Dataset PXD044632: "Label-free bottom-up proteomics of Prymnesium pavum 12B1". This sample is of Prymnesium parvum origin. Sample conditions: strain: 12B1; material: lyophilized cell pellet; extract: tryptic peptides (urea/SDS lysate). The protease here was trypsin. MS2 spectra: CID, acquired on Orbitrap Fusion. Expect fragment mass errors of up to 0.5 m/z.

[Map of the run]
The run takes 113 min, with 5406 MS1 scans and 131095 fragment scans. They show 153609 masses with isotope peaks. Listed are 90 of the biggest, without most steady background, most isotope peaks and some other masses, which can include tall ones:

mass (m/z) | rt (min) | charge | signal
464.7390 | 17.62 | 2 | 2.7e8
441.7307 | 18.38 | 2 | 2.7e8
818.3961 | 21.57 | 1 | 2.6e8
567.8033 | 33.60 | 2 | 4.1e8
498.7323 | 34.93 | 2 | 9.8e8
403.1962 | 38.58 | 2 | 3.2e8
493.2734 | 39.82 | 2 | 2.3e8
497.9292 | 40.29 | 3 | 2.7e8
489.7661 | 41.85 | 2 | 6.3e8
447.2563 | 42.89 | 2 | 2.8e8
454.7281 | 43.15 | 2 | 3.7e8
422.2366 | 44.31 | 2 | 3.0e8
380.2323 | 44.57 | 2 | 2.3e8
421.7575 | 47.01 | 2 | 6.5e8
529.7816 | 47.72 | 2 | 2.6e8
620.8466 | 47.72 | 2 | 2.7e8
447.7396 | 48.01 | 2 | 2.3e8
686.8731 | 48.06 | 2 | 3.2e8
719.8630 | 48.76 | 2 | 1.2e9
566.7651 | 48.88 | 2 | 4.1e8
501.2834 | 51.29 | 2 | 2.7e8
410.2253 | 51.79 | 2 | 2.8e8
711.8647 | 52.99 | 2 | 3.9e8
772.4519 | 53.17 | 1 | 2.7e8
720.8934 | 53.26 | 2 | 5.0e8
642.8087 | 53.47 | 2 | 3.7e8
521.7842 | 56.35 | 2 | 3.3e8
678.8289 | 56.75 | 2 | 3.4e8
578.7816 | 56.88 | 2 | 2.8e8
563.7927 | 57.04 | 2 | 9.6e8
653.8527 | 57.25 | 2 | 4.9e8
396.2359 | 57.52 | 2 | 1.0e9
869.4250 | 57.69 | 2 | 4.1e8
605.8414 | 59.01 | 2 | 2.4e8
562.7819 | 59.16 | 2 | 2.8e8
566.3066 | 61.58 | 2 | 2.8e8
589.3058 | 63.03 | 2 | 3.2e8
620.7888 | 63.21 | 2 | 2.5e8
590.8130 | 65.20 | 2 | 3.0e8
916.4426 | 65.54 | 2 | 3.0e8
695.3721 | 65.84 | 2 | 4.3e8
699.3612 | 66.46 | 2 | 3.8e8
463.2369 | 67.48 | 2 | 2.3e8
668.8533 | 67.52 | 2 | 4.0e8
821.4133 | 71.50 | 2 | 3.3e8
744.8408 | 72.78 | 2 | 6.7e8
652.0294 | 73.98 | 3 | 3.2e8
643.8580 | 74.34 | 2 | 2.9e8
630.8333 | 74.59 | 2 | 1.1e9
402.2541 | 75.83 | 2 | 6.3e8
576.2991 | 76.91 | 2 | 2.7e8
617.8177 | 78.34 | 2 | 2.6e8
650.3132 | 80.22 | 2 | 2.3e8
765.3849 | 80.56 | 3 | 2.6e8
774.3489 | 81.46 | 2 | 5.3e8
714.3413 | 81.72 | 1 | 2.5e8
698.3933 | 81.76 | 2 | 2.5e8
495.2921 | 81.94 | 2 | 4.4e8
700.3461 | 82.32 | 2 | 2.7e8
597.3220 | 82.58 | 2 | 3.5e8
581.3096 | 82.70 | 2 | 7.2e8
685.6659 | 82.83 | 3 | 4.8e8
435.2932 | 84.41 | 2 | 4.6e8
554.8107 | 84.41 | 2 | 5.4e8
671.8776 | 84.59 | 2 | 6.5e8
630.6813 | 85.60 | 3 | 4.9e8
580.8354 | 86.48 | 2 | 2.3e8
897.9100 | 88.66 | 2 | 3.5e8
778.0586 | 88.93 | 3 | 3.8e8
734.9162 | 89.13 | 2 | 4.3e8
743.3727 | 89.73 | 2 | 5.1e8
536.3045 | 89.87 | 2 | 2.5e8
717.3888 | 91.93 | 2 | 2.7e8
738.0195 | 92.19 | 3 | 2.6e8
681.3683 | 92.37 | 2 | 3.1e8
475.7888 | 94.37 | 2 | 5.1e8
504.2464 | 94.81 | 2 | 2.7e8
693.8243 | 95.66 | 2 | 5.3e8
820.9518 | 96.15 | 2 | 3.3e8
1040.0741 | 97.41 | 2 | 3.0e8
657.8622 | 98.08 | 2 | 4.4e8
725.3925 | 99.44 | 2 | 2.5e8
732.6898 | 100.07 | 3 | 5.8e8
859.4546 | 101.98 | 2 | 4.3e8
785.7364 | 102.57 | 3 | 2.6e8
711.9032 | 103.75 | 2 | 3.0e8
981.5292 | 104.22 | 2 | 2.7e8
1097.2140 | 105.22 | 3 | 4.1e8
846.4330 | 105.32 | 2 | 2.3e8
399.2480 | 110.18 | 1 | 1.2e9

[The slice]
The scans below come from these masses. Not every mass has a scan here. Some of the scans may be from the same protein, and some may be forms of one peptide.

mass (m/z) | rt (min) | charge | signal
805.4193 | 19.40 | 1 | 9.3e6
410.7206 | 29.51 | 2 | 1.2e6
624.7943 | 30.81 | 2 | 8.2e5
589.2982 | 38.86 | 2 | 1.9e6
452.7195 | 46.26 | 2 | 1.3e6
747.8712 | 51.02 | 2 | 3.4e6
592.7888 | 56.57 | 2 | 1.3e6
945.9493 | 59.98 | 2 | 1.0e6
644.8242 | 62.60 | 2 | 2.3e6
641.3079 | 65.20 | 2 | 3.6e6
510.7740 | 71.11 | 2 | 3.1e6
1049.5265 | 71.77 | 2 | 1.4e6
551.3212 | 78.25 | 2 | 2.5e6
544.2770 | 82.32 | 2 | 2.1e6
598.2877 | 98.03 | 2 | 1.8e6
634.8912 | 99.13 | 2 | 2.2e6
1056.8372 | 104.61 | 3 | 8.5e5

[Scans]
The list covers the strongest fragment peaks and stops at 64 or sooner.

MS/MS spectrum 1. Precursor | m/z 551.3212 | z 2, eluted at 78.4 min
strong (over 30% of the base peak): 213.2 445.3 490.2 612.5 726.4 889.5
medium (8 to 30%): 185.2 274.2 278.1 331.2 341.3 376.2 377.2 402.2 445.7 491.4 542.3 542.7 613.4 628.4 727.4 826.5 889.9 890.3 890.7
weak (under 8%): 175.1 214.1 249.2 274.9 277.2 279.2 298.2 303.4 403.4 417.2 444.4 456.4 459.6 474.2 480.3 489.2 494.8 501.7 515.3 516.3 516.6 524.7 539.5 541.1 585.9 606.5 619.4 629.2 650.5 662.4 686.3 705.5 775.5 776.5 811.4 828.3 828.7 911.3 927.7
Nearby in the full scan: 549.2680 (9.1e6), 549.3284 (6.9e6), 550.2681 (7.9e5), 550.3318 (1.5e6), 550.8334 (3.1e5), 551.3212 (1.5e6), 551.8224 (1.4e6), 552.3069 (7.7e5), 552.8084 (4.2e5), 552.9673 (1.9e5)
Possible sequences:
- VLYNPLQVR: 99%
Ion assignments:
m/z 175.1: y1
m/z 185.2: a2
m/z 213.2: b2
m/z 274.2: y2
m/z 376.2: b3
m/z 402.2: y3
m/z 445.3: y7++
m/z 490.2: b4
m/z 491.4: b4 iso1
m/z 515.3: y4
m/z 542.3: prec-H2O++
m/z 612.5: y5
m/z 613.4: y5 iso1
m/z 726.4: y6
m/z 727.4: y6 iso1
m/z 811.4: b7-NH3
m/z 889.5: y7

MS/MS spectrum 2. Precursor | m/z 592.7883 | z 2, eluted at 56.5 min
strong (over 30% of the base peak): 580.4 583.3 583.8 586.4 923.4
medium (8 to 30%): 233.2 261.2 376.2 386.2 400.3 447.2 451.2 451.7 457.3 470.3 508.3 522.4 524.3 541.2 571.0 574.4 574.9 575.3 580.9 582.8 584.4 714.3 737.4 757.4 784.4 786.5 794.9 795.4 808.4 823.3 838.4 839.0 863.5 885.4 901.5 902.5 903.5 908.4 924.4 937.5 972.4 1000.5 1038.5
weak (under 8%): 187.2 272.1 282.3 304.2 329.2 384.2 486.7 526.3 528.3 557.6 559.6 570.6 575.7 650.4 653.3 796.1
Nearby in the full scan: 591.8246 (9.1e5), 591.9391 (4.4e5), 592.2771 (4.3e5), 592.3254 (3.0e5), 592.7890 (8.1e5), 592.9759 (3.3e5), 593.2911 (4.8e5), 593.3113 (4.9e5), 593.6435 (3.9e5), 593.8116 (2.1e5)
Possible sequences:
- FLDASQNFNK at M+1: 99%
Ion assignments:
m/z 233.2: a2
m/z 261.2: y2 or b2
m/z 376.2: b3
m/z 447.2: b4
m/z 522.4: y4
m/z 583.3: prec-H2O++
m/z 650.4: y5
m/z 737.4: y6
m/z 808.4: y7
m/z 923.4: y8
m/z 924.4: y8 iso1

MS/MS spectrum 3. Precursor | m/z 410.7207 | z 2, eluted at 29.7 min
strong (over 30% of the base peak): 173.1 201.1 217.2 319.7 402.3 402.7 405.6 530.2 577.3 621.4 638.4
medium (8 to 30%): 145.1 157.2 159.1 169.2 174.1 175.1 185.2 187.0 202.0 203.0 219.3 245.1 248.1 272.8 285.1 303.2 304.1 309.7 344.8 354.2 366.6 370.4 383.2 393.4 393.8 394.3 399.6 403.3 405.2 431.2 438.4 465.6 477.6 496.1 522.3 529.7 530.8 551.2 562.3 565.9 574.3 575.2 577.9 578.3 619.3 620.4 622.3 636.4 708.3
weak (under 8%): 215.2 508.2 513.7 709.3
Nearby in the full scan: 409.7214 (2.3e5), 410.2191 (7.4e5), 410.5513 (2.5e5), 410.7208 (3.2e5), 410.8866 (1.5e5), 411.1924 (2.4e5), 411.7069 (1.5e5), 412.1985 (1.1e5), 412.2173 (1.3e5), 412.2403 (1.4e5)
Possible sequences: no peptide assigned

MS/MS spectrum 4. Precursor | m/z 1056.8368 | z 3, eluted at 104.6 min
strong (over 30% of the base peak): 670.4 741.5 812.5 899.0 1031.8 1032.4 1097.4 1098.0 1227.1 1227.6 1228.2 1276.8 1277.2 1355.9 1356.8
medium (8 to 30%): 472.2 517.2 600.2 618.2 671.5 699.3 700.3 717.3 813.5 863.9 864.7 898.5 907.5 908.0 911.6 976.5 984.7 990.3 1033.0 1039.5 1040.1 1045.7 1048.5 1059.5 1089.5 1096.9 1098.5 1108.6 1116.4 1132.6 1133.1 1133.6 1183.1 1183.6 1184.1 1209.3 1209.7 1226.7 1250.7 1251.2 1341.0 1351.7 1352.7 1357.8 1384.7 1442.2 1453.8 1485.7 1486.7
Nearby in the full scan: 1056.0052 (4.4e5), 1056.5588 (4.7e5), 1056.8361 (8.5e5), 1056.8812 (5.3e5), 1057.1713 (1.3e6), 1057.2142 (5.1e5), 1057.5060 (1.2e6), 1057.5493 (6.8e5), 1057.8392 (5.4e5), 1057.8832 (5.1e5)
Possible sequences:
- SISDSQVSTAMPAVSADDRDSAFDAVSVLAR: 90%
Ion assignments:
m/z 472.2: b5-H2O
m/z 600.2: b6-H2O
m/z 618.2: b6
m/z 699.3: b7-H2O
m/z 717.3: b7
m/z 976.5: b10
m/z 990.3: y29+++
m/z 1031.8: y20++
m/z 1048.5: y10
m/z 1089.5: b11-H2O
m/z 1097.4: y21++
m/z 1132.6: y22++
m/z 1183.1: y23++
m/z 1227.1: y24++
m/z 1227.6: b24++
m/z 1250.7: y12
m/z 1355.9: b27++

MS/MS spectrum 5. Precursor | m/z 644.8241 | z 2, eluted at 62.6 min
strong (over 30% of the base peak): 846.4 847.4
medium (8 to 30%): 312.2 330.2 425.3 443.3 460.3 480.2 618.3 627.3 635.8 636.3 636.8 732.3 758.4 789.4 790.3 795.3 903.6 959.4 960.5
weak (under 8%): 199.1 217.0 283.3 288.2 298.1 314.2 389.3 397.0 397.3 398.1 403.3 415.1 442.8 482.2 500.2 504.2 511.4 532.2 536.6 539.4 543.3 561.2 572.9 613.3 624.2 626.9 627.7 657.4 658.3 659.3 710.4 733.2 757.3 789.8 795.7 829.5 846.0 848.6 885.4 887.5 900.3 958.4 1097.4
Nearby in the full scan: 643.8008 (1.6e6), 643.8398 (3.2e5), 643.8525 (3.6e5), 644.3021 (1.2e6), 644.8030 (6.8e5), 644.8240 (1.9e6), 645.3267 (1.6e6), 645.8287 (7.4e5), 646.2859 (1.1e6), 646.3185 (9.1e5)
Possible sequences:
- ESLLGGNGGDTLR: 99%
Ion assignments:
m/z 199.1: b2-H2O
m/z 217.0: b2
m/z 288.2: y2
m/z 312.2: b3-H2O
m/z 330.2: b3
m/z 389.3: y3
m/z 425.3: b4-H2O
m/z 443.3: b4
m/z 480.2: y10++
m/z 482.2: b5-H2O
m/z 500.2: b5
m/z 504.2: y4
m/z 543.3: y5-H2O
m/z 561.2: y5
m/z 618.3: y6
m/z 635.8: prec-H2O++
m/z 710.4: b8-H2O
m/z 732.3: y7
m/z 733.2: y7 iso1
m/z 789.4: y8
m/z 829.5: y9-NH3
m/z 846.4: y9
m/z 847.4: y9 iso1
m/z 900.3: b10
m/z 959.4: y10
m/z 960.5: y10 iso1
m/z 1097.4: b12-NH3

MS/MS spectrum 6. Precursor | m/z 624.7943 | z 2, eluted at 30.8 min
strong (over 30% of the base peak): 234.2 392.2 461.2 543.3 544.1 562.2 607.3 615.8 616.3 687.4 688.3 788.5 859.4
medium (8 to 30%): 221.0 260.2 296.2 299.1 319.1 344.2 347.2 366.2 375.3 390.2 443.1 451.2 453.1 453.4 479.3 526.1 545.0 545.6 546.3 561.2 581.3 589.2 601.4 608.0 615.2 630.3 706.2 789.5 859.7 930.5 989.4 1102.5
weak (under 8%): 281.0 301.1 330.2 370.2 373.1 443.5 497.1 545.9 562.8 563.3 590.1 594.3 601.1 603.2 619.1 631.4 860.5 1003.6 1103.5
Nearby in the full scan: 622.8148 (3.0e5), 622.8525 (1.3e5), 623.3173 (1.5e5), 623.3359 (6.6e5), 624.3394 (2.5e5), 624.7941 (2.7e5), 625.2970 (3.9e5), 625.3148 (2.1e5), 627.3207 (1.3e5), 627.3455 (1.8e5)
Possible sequences:
- GTC(cam)AATGSPADLK: 99%
Ion assignments:
m/z 260.2: y2
m/z 301.1: b3-H2O
m/z 319.1: b3
m/z 344.2: y7++
m/z 373.1: b4-NH3
m/z 375.3: y3
m/z 390.2: b4
m/z 443.1: b5-H2O
m/z 461.2: b5
m/z 543.3: y5
m/z 562.2: b6
m/z 615.8: prec-H2O++
m/z 630.3: y6
m/z 631.4: y6 iso1
m/z 687.4: y7
m/z 688.3: y7 iso1
m/z 706.2: b8
m/z 788.5: y8
m/z 789.5: y8 iso1
m/z 859.4: y9
m/z 930.5: y10
m/z 989.4: b11
m/z 1102.5: b12
m/z 1103.5: b12 iso1

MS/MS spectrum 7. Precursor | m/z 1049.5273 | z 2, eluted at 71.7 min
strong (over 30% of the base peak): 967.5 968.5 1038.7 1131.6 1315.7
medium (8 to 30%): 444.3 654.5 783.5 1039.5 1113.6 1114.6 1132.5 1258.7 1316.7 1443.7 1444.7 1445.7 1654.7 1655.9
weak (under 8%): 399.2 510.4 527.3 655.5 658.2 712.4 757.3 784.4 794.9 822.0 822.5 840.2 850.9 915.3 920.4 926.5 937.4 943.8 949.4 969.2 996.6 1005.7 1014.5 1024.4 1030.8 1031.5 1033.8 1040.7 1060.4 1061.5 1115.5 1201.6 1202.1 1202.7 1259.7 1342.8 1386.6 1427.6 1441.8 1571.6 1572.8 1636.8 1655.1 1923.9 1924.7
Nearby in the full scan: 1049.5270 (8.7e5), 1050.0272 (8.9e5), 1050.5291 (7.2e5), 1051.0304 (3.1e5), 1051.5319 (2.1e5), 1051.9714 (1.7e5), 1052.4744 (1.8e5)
Possible sequences:
- VLDAQQGAGGYAPSEPIPTAR: 99%
Ion assignments:
m/z 399.2: b4
m/z 444.3: y4
m/z 510.4: b5-NH3
m/z 527.3: b5
m/z 654.5: y6
m/z 712.4: b7
m/z 783.5: y7 or b8
m/z 822.5: b9-H2O
m/z 967.5: y9
m/z 968.5: y9 iso1
m/z 1038.7: y10
m/z 1039.5: y10 iso1
m/z 1060.4: b11
m/z 1061.5: b11 iso1
m/z 1113.6: b12-H2O
m/z 1114.6: b12-NH3
m/z 1115.5: b12-NH3 iso1
m/z 1131.6: b12
m/z 1132.5: b12 iso1
m/z 1201.6: y11
m/z 1258.7: y12
m/z 1259.7: y12 iso1
m/z 1315.7: y13
m/z 1316.7: y13 iso1
m/z 1443.7: y15
m/z 1444.7: b15
m/z 1445.7: b15 iso1
m/z 1636.8: b17-H2O
m/z 1654.7: b17
m/z 1923.9: b20
m/z 1924.7: b20 iso1

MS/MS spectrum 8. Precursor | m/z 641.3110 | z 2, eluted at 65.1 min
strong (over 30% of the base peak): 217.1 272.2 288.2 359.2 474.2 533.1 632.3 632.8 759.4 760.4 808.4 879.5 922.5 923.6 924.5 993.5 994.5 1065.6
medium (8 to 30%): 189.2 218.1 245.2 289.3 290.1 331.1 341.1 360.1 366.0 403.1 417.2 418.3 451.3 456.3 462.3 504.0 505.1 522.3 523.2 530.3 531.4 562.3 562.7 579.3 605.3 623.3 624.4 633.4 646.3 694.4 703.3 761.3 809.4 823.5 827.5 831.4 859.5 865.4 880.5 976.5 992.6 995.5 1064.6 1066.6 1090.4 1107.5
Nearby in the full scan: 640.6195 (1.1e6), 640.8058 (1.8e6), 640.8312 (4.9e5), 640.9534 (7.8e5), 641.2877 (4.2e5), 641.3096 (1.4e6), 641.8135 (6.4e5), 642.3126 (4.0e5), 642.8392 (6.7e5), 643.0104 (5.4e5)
Possible sequences:
- SAMLANDQYLR: 99%
Ion assignments:
m/z 288.2: y2
m/z 290.1: b3
m/z 403.1: b4
m/z 451.3: y3
m/z 456.3: b5-H2O
m/z 474.2: b5
m/z 562.3: y4-NH3 or y9++
m/z 579.3: y4
m/z 632.3: prec-H2O++
m/z 694.4: y5
m/z 703.3: b7
m/z 808.4: y6
m/z 809.4: y6 iso1
m/z 831.4: b8
m/z 879.5: y7
m/z 880.5: y7 iso1
m/z 976.5: b9-H2O
m/z 992.6: y8
m/z 994.5: b9
m/z 995.5: b9 iso1
m/z 1107.5: b10

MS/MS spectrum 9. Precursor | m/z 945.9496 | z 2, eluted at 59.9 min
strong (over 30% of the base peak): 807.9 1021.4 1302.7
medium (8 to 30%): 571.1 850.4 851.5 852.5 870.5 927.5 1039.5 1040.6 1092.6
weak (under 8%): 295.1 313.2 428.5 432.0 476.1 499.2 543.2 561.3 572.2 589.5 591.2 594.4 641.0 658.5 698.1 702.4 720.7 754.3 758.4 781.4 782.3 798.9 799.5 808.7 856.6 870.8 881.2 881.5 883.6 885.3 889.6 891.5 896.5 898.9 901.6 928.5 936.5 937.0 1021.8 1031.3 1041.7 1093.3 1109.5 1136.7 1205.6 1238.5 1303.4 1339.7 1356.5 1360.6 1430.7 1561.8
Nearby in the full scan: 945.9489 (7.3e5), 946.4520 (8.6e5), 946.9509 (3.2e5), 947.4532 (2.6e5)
Possible sequences:
- YLPSQPIAPAASC(cam)SGDTR: 90%
Ion assignments:
m/z 561.3: a5
m/z 571.1: b5-H2O
m/z 589.5: b5
m/z 781.4: b7-H2O
m/z 799.5: b7
m/z 807.9: y16++
m/z 870.5: b8
m/z 937.0: prec-H2O++
m/z 1021.4: y10
m/z 1092.6: y11
m/z 1109.5: b11
m/z 1205.6: y12
m/z 1302.7: y13
m/z 1339.7: b13-NH3
m/z 1356.5: b13
m/z 1430.7: y14

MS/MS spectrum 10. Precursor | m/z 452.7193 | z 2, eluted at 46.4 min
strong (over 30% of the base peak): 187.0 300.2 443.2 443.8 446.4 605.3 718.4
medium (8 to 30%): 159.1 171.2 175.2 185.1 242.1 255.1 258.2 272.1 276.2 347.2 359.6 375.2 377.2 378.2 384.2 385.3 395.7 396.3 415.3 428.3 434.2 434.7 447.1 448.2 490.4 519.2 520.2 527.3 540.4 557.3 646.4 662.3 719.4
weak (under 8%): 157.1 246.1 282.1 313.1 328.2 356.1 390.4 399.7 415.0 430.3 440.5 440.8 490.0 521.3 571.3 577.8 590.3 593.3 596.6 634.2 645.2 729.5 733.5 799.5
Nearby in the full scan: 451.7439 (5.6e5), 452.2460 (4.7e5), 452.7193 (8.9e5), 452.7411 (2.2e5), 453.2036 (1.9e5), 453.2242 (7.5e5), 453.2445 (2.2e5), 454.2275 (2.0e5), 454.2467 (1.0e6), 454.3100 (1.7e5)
Possible sequences:
- DALDDVTR: 99%
Ion assignments:
m/z 157.1: y1-H2O
m/z 159.1: a2
m/z 175.2: y1
m/z 187.0: b2
m/z 258.2: y2-H2O
m/z 272.1: a3
m/z 276.2: y2
m/z 282.1: b3-H2O
m/z 300.2: b3
m/z 375.2: y3
m/z 415.3: b4
m/z 443.8: prec-H2O++
m/z 490.4: y4
m/z 605.3: y5
m/z 718.4: y6
m/z 719.4: y6 iso1

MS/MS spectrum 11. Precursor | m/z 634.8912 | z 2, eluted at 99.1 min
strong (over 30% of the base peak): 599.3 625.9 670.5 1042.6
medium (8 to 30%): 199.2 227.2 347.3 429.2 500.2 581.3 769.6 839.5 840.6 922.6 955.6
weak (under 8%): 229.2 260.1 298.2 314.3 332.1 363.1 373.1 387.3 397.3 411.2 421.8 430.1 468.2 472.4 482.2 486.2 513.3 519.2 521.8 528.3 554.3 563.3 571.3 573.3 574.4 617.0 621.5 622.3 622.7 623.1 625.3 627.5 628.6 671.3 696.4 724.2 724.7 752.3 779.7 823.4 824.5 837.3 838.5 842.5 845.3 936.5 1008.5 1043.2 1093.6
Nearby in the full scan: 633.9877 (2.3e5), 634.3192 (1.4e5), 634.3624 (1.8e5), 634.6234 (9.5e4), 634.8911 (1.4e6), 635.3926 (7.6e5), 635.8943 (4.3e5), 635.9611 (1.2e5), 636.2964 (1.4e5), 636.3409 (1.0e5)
Possible sequences:
- LLSDAVPLISIK: 99%
Ion assignments:
m/z 199.2: a2
m/z 227.2: b2
m/z 260.1: y2
m/z 314.3: b3
m/z 347.3: y3
m/z 411.2: b4-H2O
m/z 429.2: b4
m/z 430.1: b4 iso1
m/z 472.4: a5
m/z 482.2: b5-H2O
m/z 500.2: b5
m/z 521.8: y10++
m/z 573.3: y5
m/z 581.3: b6-H2O
m/z 599.3: b6
m/z 625.9: prec-H2O++
m/z 670.5: y6
m/z 671.3: y6 iso1
m/z 696.4: b7
m/z 769.6: y7
m/z 823.4: y8-NH3
m/z 840.6: y8
m/z 922.6: b9
m/z 955.6: y9
m/z 1042.6: y10

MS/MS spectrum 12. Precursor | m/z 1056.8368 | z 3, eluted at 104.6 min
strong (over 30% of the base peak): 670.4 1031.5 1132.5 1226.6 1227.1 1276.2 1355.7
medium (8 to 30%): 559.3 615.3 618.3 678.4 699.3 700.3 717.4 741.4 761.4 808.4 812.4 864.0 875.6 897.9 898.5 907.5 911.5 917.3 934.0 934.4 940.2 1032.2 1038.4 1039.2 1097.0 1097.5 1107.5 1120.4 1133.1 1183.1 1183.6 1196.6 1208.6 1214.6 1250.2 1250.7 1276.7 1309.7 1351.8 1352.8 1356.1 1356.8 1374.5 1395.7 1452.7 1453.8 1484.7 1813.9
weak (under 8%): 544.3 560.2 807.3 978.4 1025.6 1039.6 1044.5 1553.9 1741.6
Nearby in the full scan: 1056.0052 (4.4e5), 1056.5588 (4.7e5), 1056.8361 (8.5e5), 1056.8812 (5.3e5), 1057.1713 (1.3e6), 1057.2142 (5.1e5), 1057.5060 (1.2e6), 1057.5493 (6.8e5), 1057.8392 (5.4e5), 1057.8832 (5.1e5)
Same precursor as scan 4 and at about the same time. The peaks in common include that scan's b6, b7, b27++, y12, y20++, y22++, y23++ and y24++.
Possible sequences:
- SISDSQVSTAMPAVSADDRDSAFDAVSVLAR: 90%
Ion assignments:
m/z 618.3: b6
m/z 699.3: b7-H2O
m/z 700.3: b7-H2O iso1
m/z 717.4: b7
m/z 761.4: y14++
m/z 897.9: y17++
m/z 1031.5: y20++
m/z 1097.0: y21++ or b22++
m/z 1107.5: b11
m/z 1132.5: y22++
m/z 1183.1: y23++
m/z 1226.6: y24++
m/z 1250.7: y12
m/z 1276.2: y25++
m/z 1355.7: b27++
m/z 1374.5: b14
m/z 1484.7: y29++

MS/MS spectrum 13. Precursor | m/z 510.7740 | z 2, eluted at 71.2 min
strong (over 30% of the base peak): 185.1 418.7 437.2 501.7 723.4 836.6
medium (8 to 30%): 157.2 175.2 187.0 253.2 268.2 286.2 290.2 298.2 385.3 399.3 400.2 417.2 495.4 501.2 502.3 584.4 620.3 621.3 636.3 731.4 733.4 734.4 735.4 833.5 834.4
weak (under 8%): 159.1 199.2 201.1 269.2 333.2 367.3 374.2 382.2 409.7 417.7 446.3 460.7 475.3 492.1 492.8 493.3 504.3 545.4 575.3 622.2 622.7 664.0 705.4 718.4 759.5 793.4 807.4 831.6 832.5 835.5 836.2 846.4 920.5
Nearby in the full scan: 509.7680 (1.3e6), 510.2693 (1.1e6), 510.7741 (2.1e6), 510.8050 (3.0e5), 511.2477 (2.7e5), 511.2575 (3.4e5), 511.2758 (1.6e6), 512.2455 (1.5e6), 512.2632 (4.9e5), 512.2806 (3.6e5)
Possible sequences:
- ALLSQAFDR: 99%
Ion assignments:
m/z 157.2: a2 or y1-H2O
m/z 175.2: y1
m/z 185.1: b2
m/z 290.2: y2
m/z 298.2: b3
m/z 367.3: b4-H2O
m/z 385.3: b4
m/z 418.7: y7++
m/z 437.2: y3
m/z 475.3: y8++
m/z 495.4: b5-H2O
m/z 501.7: prec-H2O++
m/z 584.4: b6
m/z 636.3: y5
m/z 705.4: y6-H2O
m/z 723.4: y6
m/z 731.4: b7
m/z 836.6: y7
m/z 846.4: b8

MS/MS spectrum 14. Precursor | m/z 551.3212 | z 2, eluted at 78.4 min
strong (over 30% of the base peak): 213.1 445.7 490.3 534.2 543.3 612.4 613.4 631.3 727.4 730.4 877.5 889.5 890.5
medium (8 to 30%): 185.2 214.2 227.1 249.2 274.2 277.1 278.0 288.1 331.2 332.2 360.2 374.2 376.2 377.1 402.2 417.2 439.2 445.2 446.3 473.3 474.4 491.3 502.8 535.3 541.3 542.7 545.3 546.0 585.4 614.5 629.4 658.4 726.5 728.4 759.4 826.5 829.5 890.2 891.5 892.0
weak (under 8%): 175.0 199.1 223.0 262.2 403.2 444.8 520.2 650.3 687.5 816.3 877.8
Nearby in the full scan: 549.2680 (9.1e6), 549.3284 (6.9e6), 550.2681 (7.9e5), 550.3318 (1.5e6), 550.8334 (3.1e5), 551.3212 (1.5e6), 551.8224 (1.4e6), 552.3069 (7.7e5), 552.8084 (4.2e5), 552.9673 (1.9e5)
The same precursor as scan 1 and at about the same time. The peaks in common include scan 1's b4, y1, y2, y3, y5, y6, y7 and y7++.
Possible sequences:
- VLYNPLQVR: 98%
Ion assignments:
m/z 175.0: y1
m/z 185.2: a2
m/z 213.1: b2
m/z 274.2: y2
m/z 376.2: b3
m/z 402.2: y3
m/z 445.7: y7++
m/z 473.3: b4-NH3
m/z 490.3: b4
m/z 612.4: y5
m/z 726.5: y6
m/z 889.5: y7

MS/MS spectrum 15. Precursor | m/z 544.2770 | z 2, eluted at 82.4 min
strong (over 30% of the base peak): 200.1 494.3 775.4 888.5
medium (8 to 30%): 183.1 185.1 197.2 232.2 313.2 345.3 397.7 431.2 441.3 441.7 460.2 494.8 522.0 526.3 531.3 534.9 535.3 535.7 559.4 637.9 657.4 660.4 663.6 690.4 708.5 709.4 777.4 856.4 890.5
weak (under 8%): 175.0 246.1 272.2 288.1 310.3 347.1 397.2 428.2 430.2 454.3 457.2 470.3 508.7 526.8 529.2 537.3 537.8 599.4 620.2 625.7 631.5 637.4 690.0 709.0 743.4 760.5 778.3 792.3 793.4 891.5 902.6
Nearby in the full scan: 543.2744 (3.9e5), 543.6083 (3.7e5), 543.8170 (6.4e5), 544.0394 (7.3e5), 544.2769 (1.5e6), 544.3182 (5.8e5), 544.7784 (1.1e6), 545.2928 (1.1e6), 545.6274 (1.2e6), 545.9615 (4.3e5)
Possible sequences:
- AQLDEWLGR: 99%
Ion assignments:
m/z 175.0: y1
m/z 183.1: b2-NH3
m/z 200.1: b2
m/z 232.2: y2
m/z 313.2: b3
m/z 345.3: y3
m/z 428.2: b4
m/z 531.3: y4
m/z 535.3: prec-H2O++
m/z 660.4: y5
m/z 743.4: b6
m/z 775.4: y6
m/z 856.4: b7
m/z 888.5: y7

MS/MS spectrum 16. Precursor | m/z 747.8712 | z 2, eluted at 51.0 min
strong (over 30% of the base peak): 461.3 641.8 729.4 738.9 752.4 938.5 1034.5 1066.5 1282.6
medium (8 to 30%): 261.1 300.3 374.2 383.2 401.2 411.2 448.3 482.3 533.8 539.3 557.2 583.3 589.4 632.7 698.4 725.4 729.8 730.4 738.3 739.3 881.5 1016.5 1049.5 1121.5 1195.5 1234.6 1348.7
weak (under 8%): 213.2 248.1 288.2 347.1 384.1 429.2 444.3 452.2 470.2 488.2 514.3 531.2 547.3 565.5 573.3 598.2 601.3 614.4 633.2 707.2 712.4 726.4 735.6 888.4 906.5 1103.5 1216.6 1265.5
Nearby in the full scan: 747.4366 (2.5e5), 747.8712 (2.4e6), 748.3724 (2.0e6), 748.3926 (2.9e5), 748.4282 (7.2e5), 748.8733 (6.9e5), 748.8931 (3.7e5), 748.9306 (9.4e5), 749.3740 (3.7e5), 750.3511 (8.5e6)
Possible sequences:
- VLSEQGEYQSLNK: 99%
Ion assignments:
m/z 213.2: b2
m/z 261.1: y2
m/z 300.3: b3
m/z 374.2: y3
m/z 401.2: a4
m/z 411.2: b4-H2O
m/z 429.2: b4
m/z 444.3: y4-NH3
m/z 461.3: y4
m/z 533.8: y9++
m/z 539.3: b5-H2O
m/z 557.2: b5
m/z 589.4: y5
m/z 598.2: y10++
m/z 614.4: b6
m/z 641.8: y11++
m/z 698.4: y12++
m/z 725.4: b7-H2O
m/z 738.9: prec-H2O++
m/z 752.4: y6
m/z 881.5: y7
m/z 888.4: b8-H2O
m/z 906.5: b8
m/z 938.5: y8
m/z 1016.5: b9-H2O
m/z 1034.5: b9
m/z 1049.5: y9-NH3
m/z 1066.5: y9
m/z 1103.5: b10-H2O
m/z 1121.5: b10
m/z 1195.5: y10
m/z 1216.6: b11-H2O
m/z 1234.6: b11
m/z 1265.5: y11-NH3
m/z 1282.6: y11
m/z 1348.7: b12

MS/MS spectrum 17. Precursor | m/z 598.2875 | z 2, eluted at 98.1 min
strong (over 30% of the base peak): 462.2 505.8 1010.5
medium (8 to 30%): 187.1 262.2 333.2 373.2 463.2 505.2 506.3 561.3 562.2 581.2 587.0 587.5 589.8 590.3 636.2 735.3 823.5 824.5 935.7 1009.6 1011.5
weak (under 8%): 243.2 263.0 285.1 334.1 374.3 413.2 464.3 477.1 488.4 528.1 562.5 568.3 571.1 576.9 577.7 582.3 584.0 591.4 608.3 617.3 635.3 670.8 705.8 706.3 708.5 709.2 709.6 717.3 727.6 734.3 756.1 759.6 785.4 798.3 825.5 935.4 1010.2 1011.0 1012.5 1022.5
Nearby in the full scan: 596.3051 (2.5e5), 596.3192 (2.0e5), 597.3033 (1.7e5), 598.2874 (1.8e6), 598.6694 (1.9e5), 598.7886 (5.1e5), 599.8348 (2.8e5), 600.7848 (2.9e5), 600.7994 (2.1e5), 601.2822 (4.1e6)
Possible sequences:
- SVWDFVEASR: 99%
Ion assignments:
m/z 187.1: b2
m/z 262.2: y2
m/z 333.2: y3
m/z 373.2: b3
m/z 462.2: y4
m/z 463.2: y4 iso1
m/z 488.4: b4
m/z 505.2: y8++
m/z 561.3: y5
m/z 562.2: y5 iso1
m/z 617.3: b5-H2O
m/z 635.3: b5
m/z 734.3: b6
m/z 823.5: y7
m/z 1009.6: y8

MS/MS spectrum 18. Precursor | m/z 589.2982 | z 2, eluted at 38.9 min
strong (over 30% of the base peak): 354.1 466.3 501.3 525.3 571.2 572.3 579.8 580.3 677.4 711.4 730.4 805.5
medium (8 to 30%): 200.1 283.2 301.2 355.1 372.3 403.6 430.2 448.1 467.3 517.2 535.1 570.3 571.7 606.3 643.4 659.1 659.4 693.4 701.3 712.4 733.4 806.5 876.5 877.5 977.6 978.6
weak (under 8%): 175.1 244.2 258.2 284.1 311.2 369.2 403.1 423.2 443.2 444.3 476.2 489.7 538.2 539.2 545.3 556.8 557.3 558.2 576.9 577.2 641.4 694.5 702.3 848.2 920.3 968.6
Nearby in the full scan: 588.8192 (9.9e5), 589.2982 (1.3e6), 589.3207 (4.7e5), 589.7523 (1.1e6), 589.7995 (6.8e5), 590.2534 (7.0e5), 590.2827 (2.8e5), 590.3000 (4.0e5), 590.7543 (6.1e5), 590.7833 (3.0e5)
Possible sequences:
- GAATFSAAPSAAR: 99%
Ion assignments:
m/z 175.1: y1
m/z 200.1: b3
m/z 283.2: b4-H2O
m/z 301.2: b4
m/z 430.2: b5-H2O
m/z 448.1: b5
m/z 489.7: y10++
m/z 501.3: y5
m/z 517.2: b6-H2O
m/z 525.3: y11++
m/z 572.3: y6
m/z 580.3: prec-H2O++
m/z 606.3: b7
m/z 643.4: y7
m/z 677.4: b8
m/z 730.4: y8
m/z 877.5: y9
m/z 978.6: y10

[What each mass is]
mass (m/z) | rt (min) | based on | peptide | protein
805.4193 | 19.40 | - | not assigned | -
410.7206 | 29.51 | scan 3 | not assigned | -
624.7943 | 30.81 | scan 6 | GTC(cam)AATGSPADLK | ABC transporter domain-containing protein (A0AB34K776)
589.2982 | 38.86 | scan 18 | GAATFSAAPSAAR | ABC transporter domain-containing protein (A0AB34K776)
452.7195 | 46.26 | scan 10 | DALDDVTR | ABC transporter domain-containing protein (A0AB34K776)
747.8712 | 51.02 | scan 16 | VLSEQGEYQSLNK | 1,3-beta-glucan synthase (A0AB34J7X6)
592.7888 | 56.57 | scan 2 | FLDASQNFNK at M+1 | 1,3-beta-glucan synthase (A0AB34J7X6)
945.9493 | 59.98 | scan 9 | YLPSQPIAPAASC(cam)SGDTR | ABC transporter domain-containing protein (A0AB34K776)
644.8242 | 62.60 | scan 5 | ESLLGGNGGDTLR | 1,3-beta-glucan synthase (A0AB34J7X6)
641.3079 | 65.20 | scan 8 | SAMLANDQYLR | ABC transporter domain-containing protein (A0AB34K776)
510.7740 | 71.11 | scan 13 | ALLSQAFDR | 1,3-beta-glucan synthase (A0AB34J7X6)
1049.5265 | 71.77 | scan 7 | VLDAQQGAGGYAPSEPIPTAR | ABC transporter domain-containing protein (A0AB34K776)
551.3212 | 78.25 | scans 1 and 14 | VLYNPLQVR | 1,3-beta-glucan synthase (A0AB34J7X6)
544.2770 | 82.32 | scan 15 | AQLDEWLGR | ABC transporter domain-containing protein (A0AB34K776)
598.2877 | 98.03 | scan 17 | SVWDFVEASR | ABC transporter domain-containing protein (A0AB34K776)
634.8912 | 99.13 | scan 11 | LLSDAVPLISIK | 1,3-beta-glucan synthase (A0AB34J7X6)
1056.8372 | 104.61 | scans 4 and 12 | SISDSQVSTAMPAVSADDRDSAFDAVSVLAR | 1,3-beta-glucan synthase (A0AB34J7X6)

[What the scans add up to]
- Scans 1, 2, 4, 5, 11, 12, 13, 14 and 16: 7 peptides of 1,3-beta-glucan synthase (AB1Y20_002045, A0AB34J7X6). These scans cover residues 130-160, 713-722, 724-735, 766-778, 844-856, 1364-1372 and 1858-1866 of its 1881 residues.
- Scans 6, 7, 8, 9, 10, 15, 17 and 18: 8 peptides of ABC transporter domain-containing protein (AB1Y20_000011, A0AB34K776). These scans cover residues 16-28, 87-104, 142-152, 195-202, 617-625, 676-685, 713-725 and 814-834 of its 1673 residues.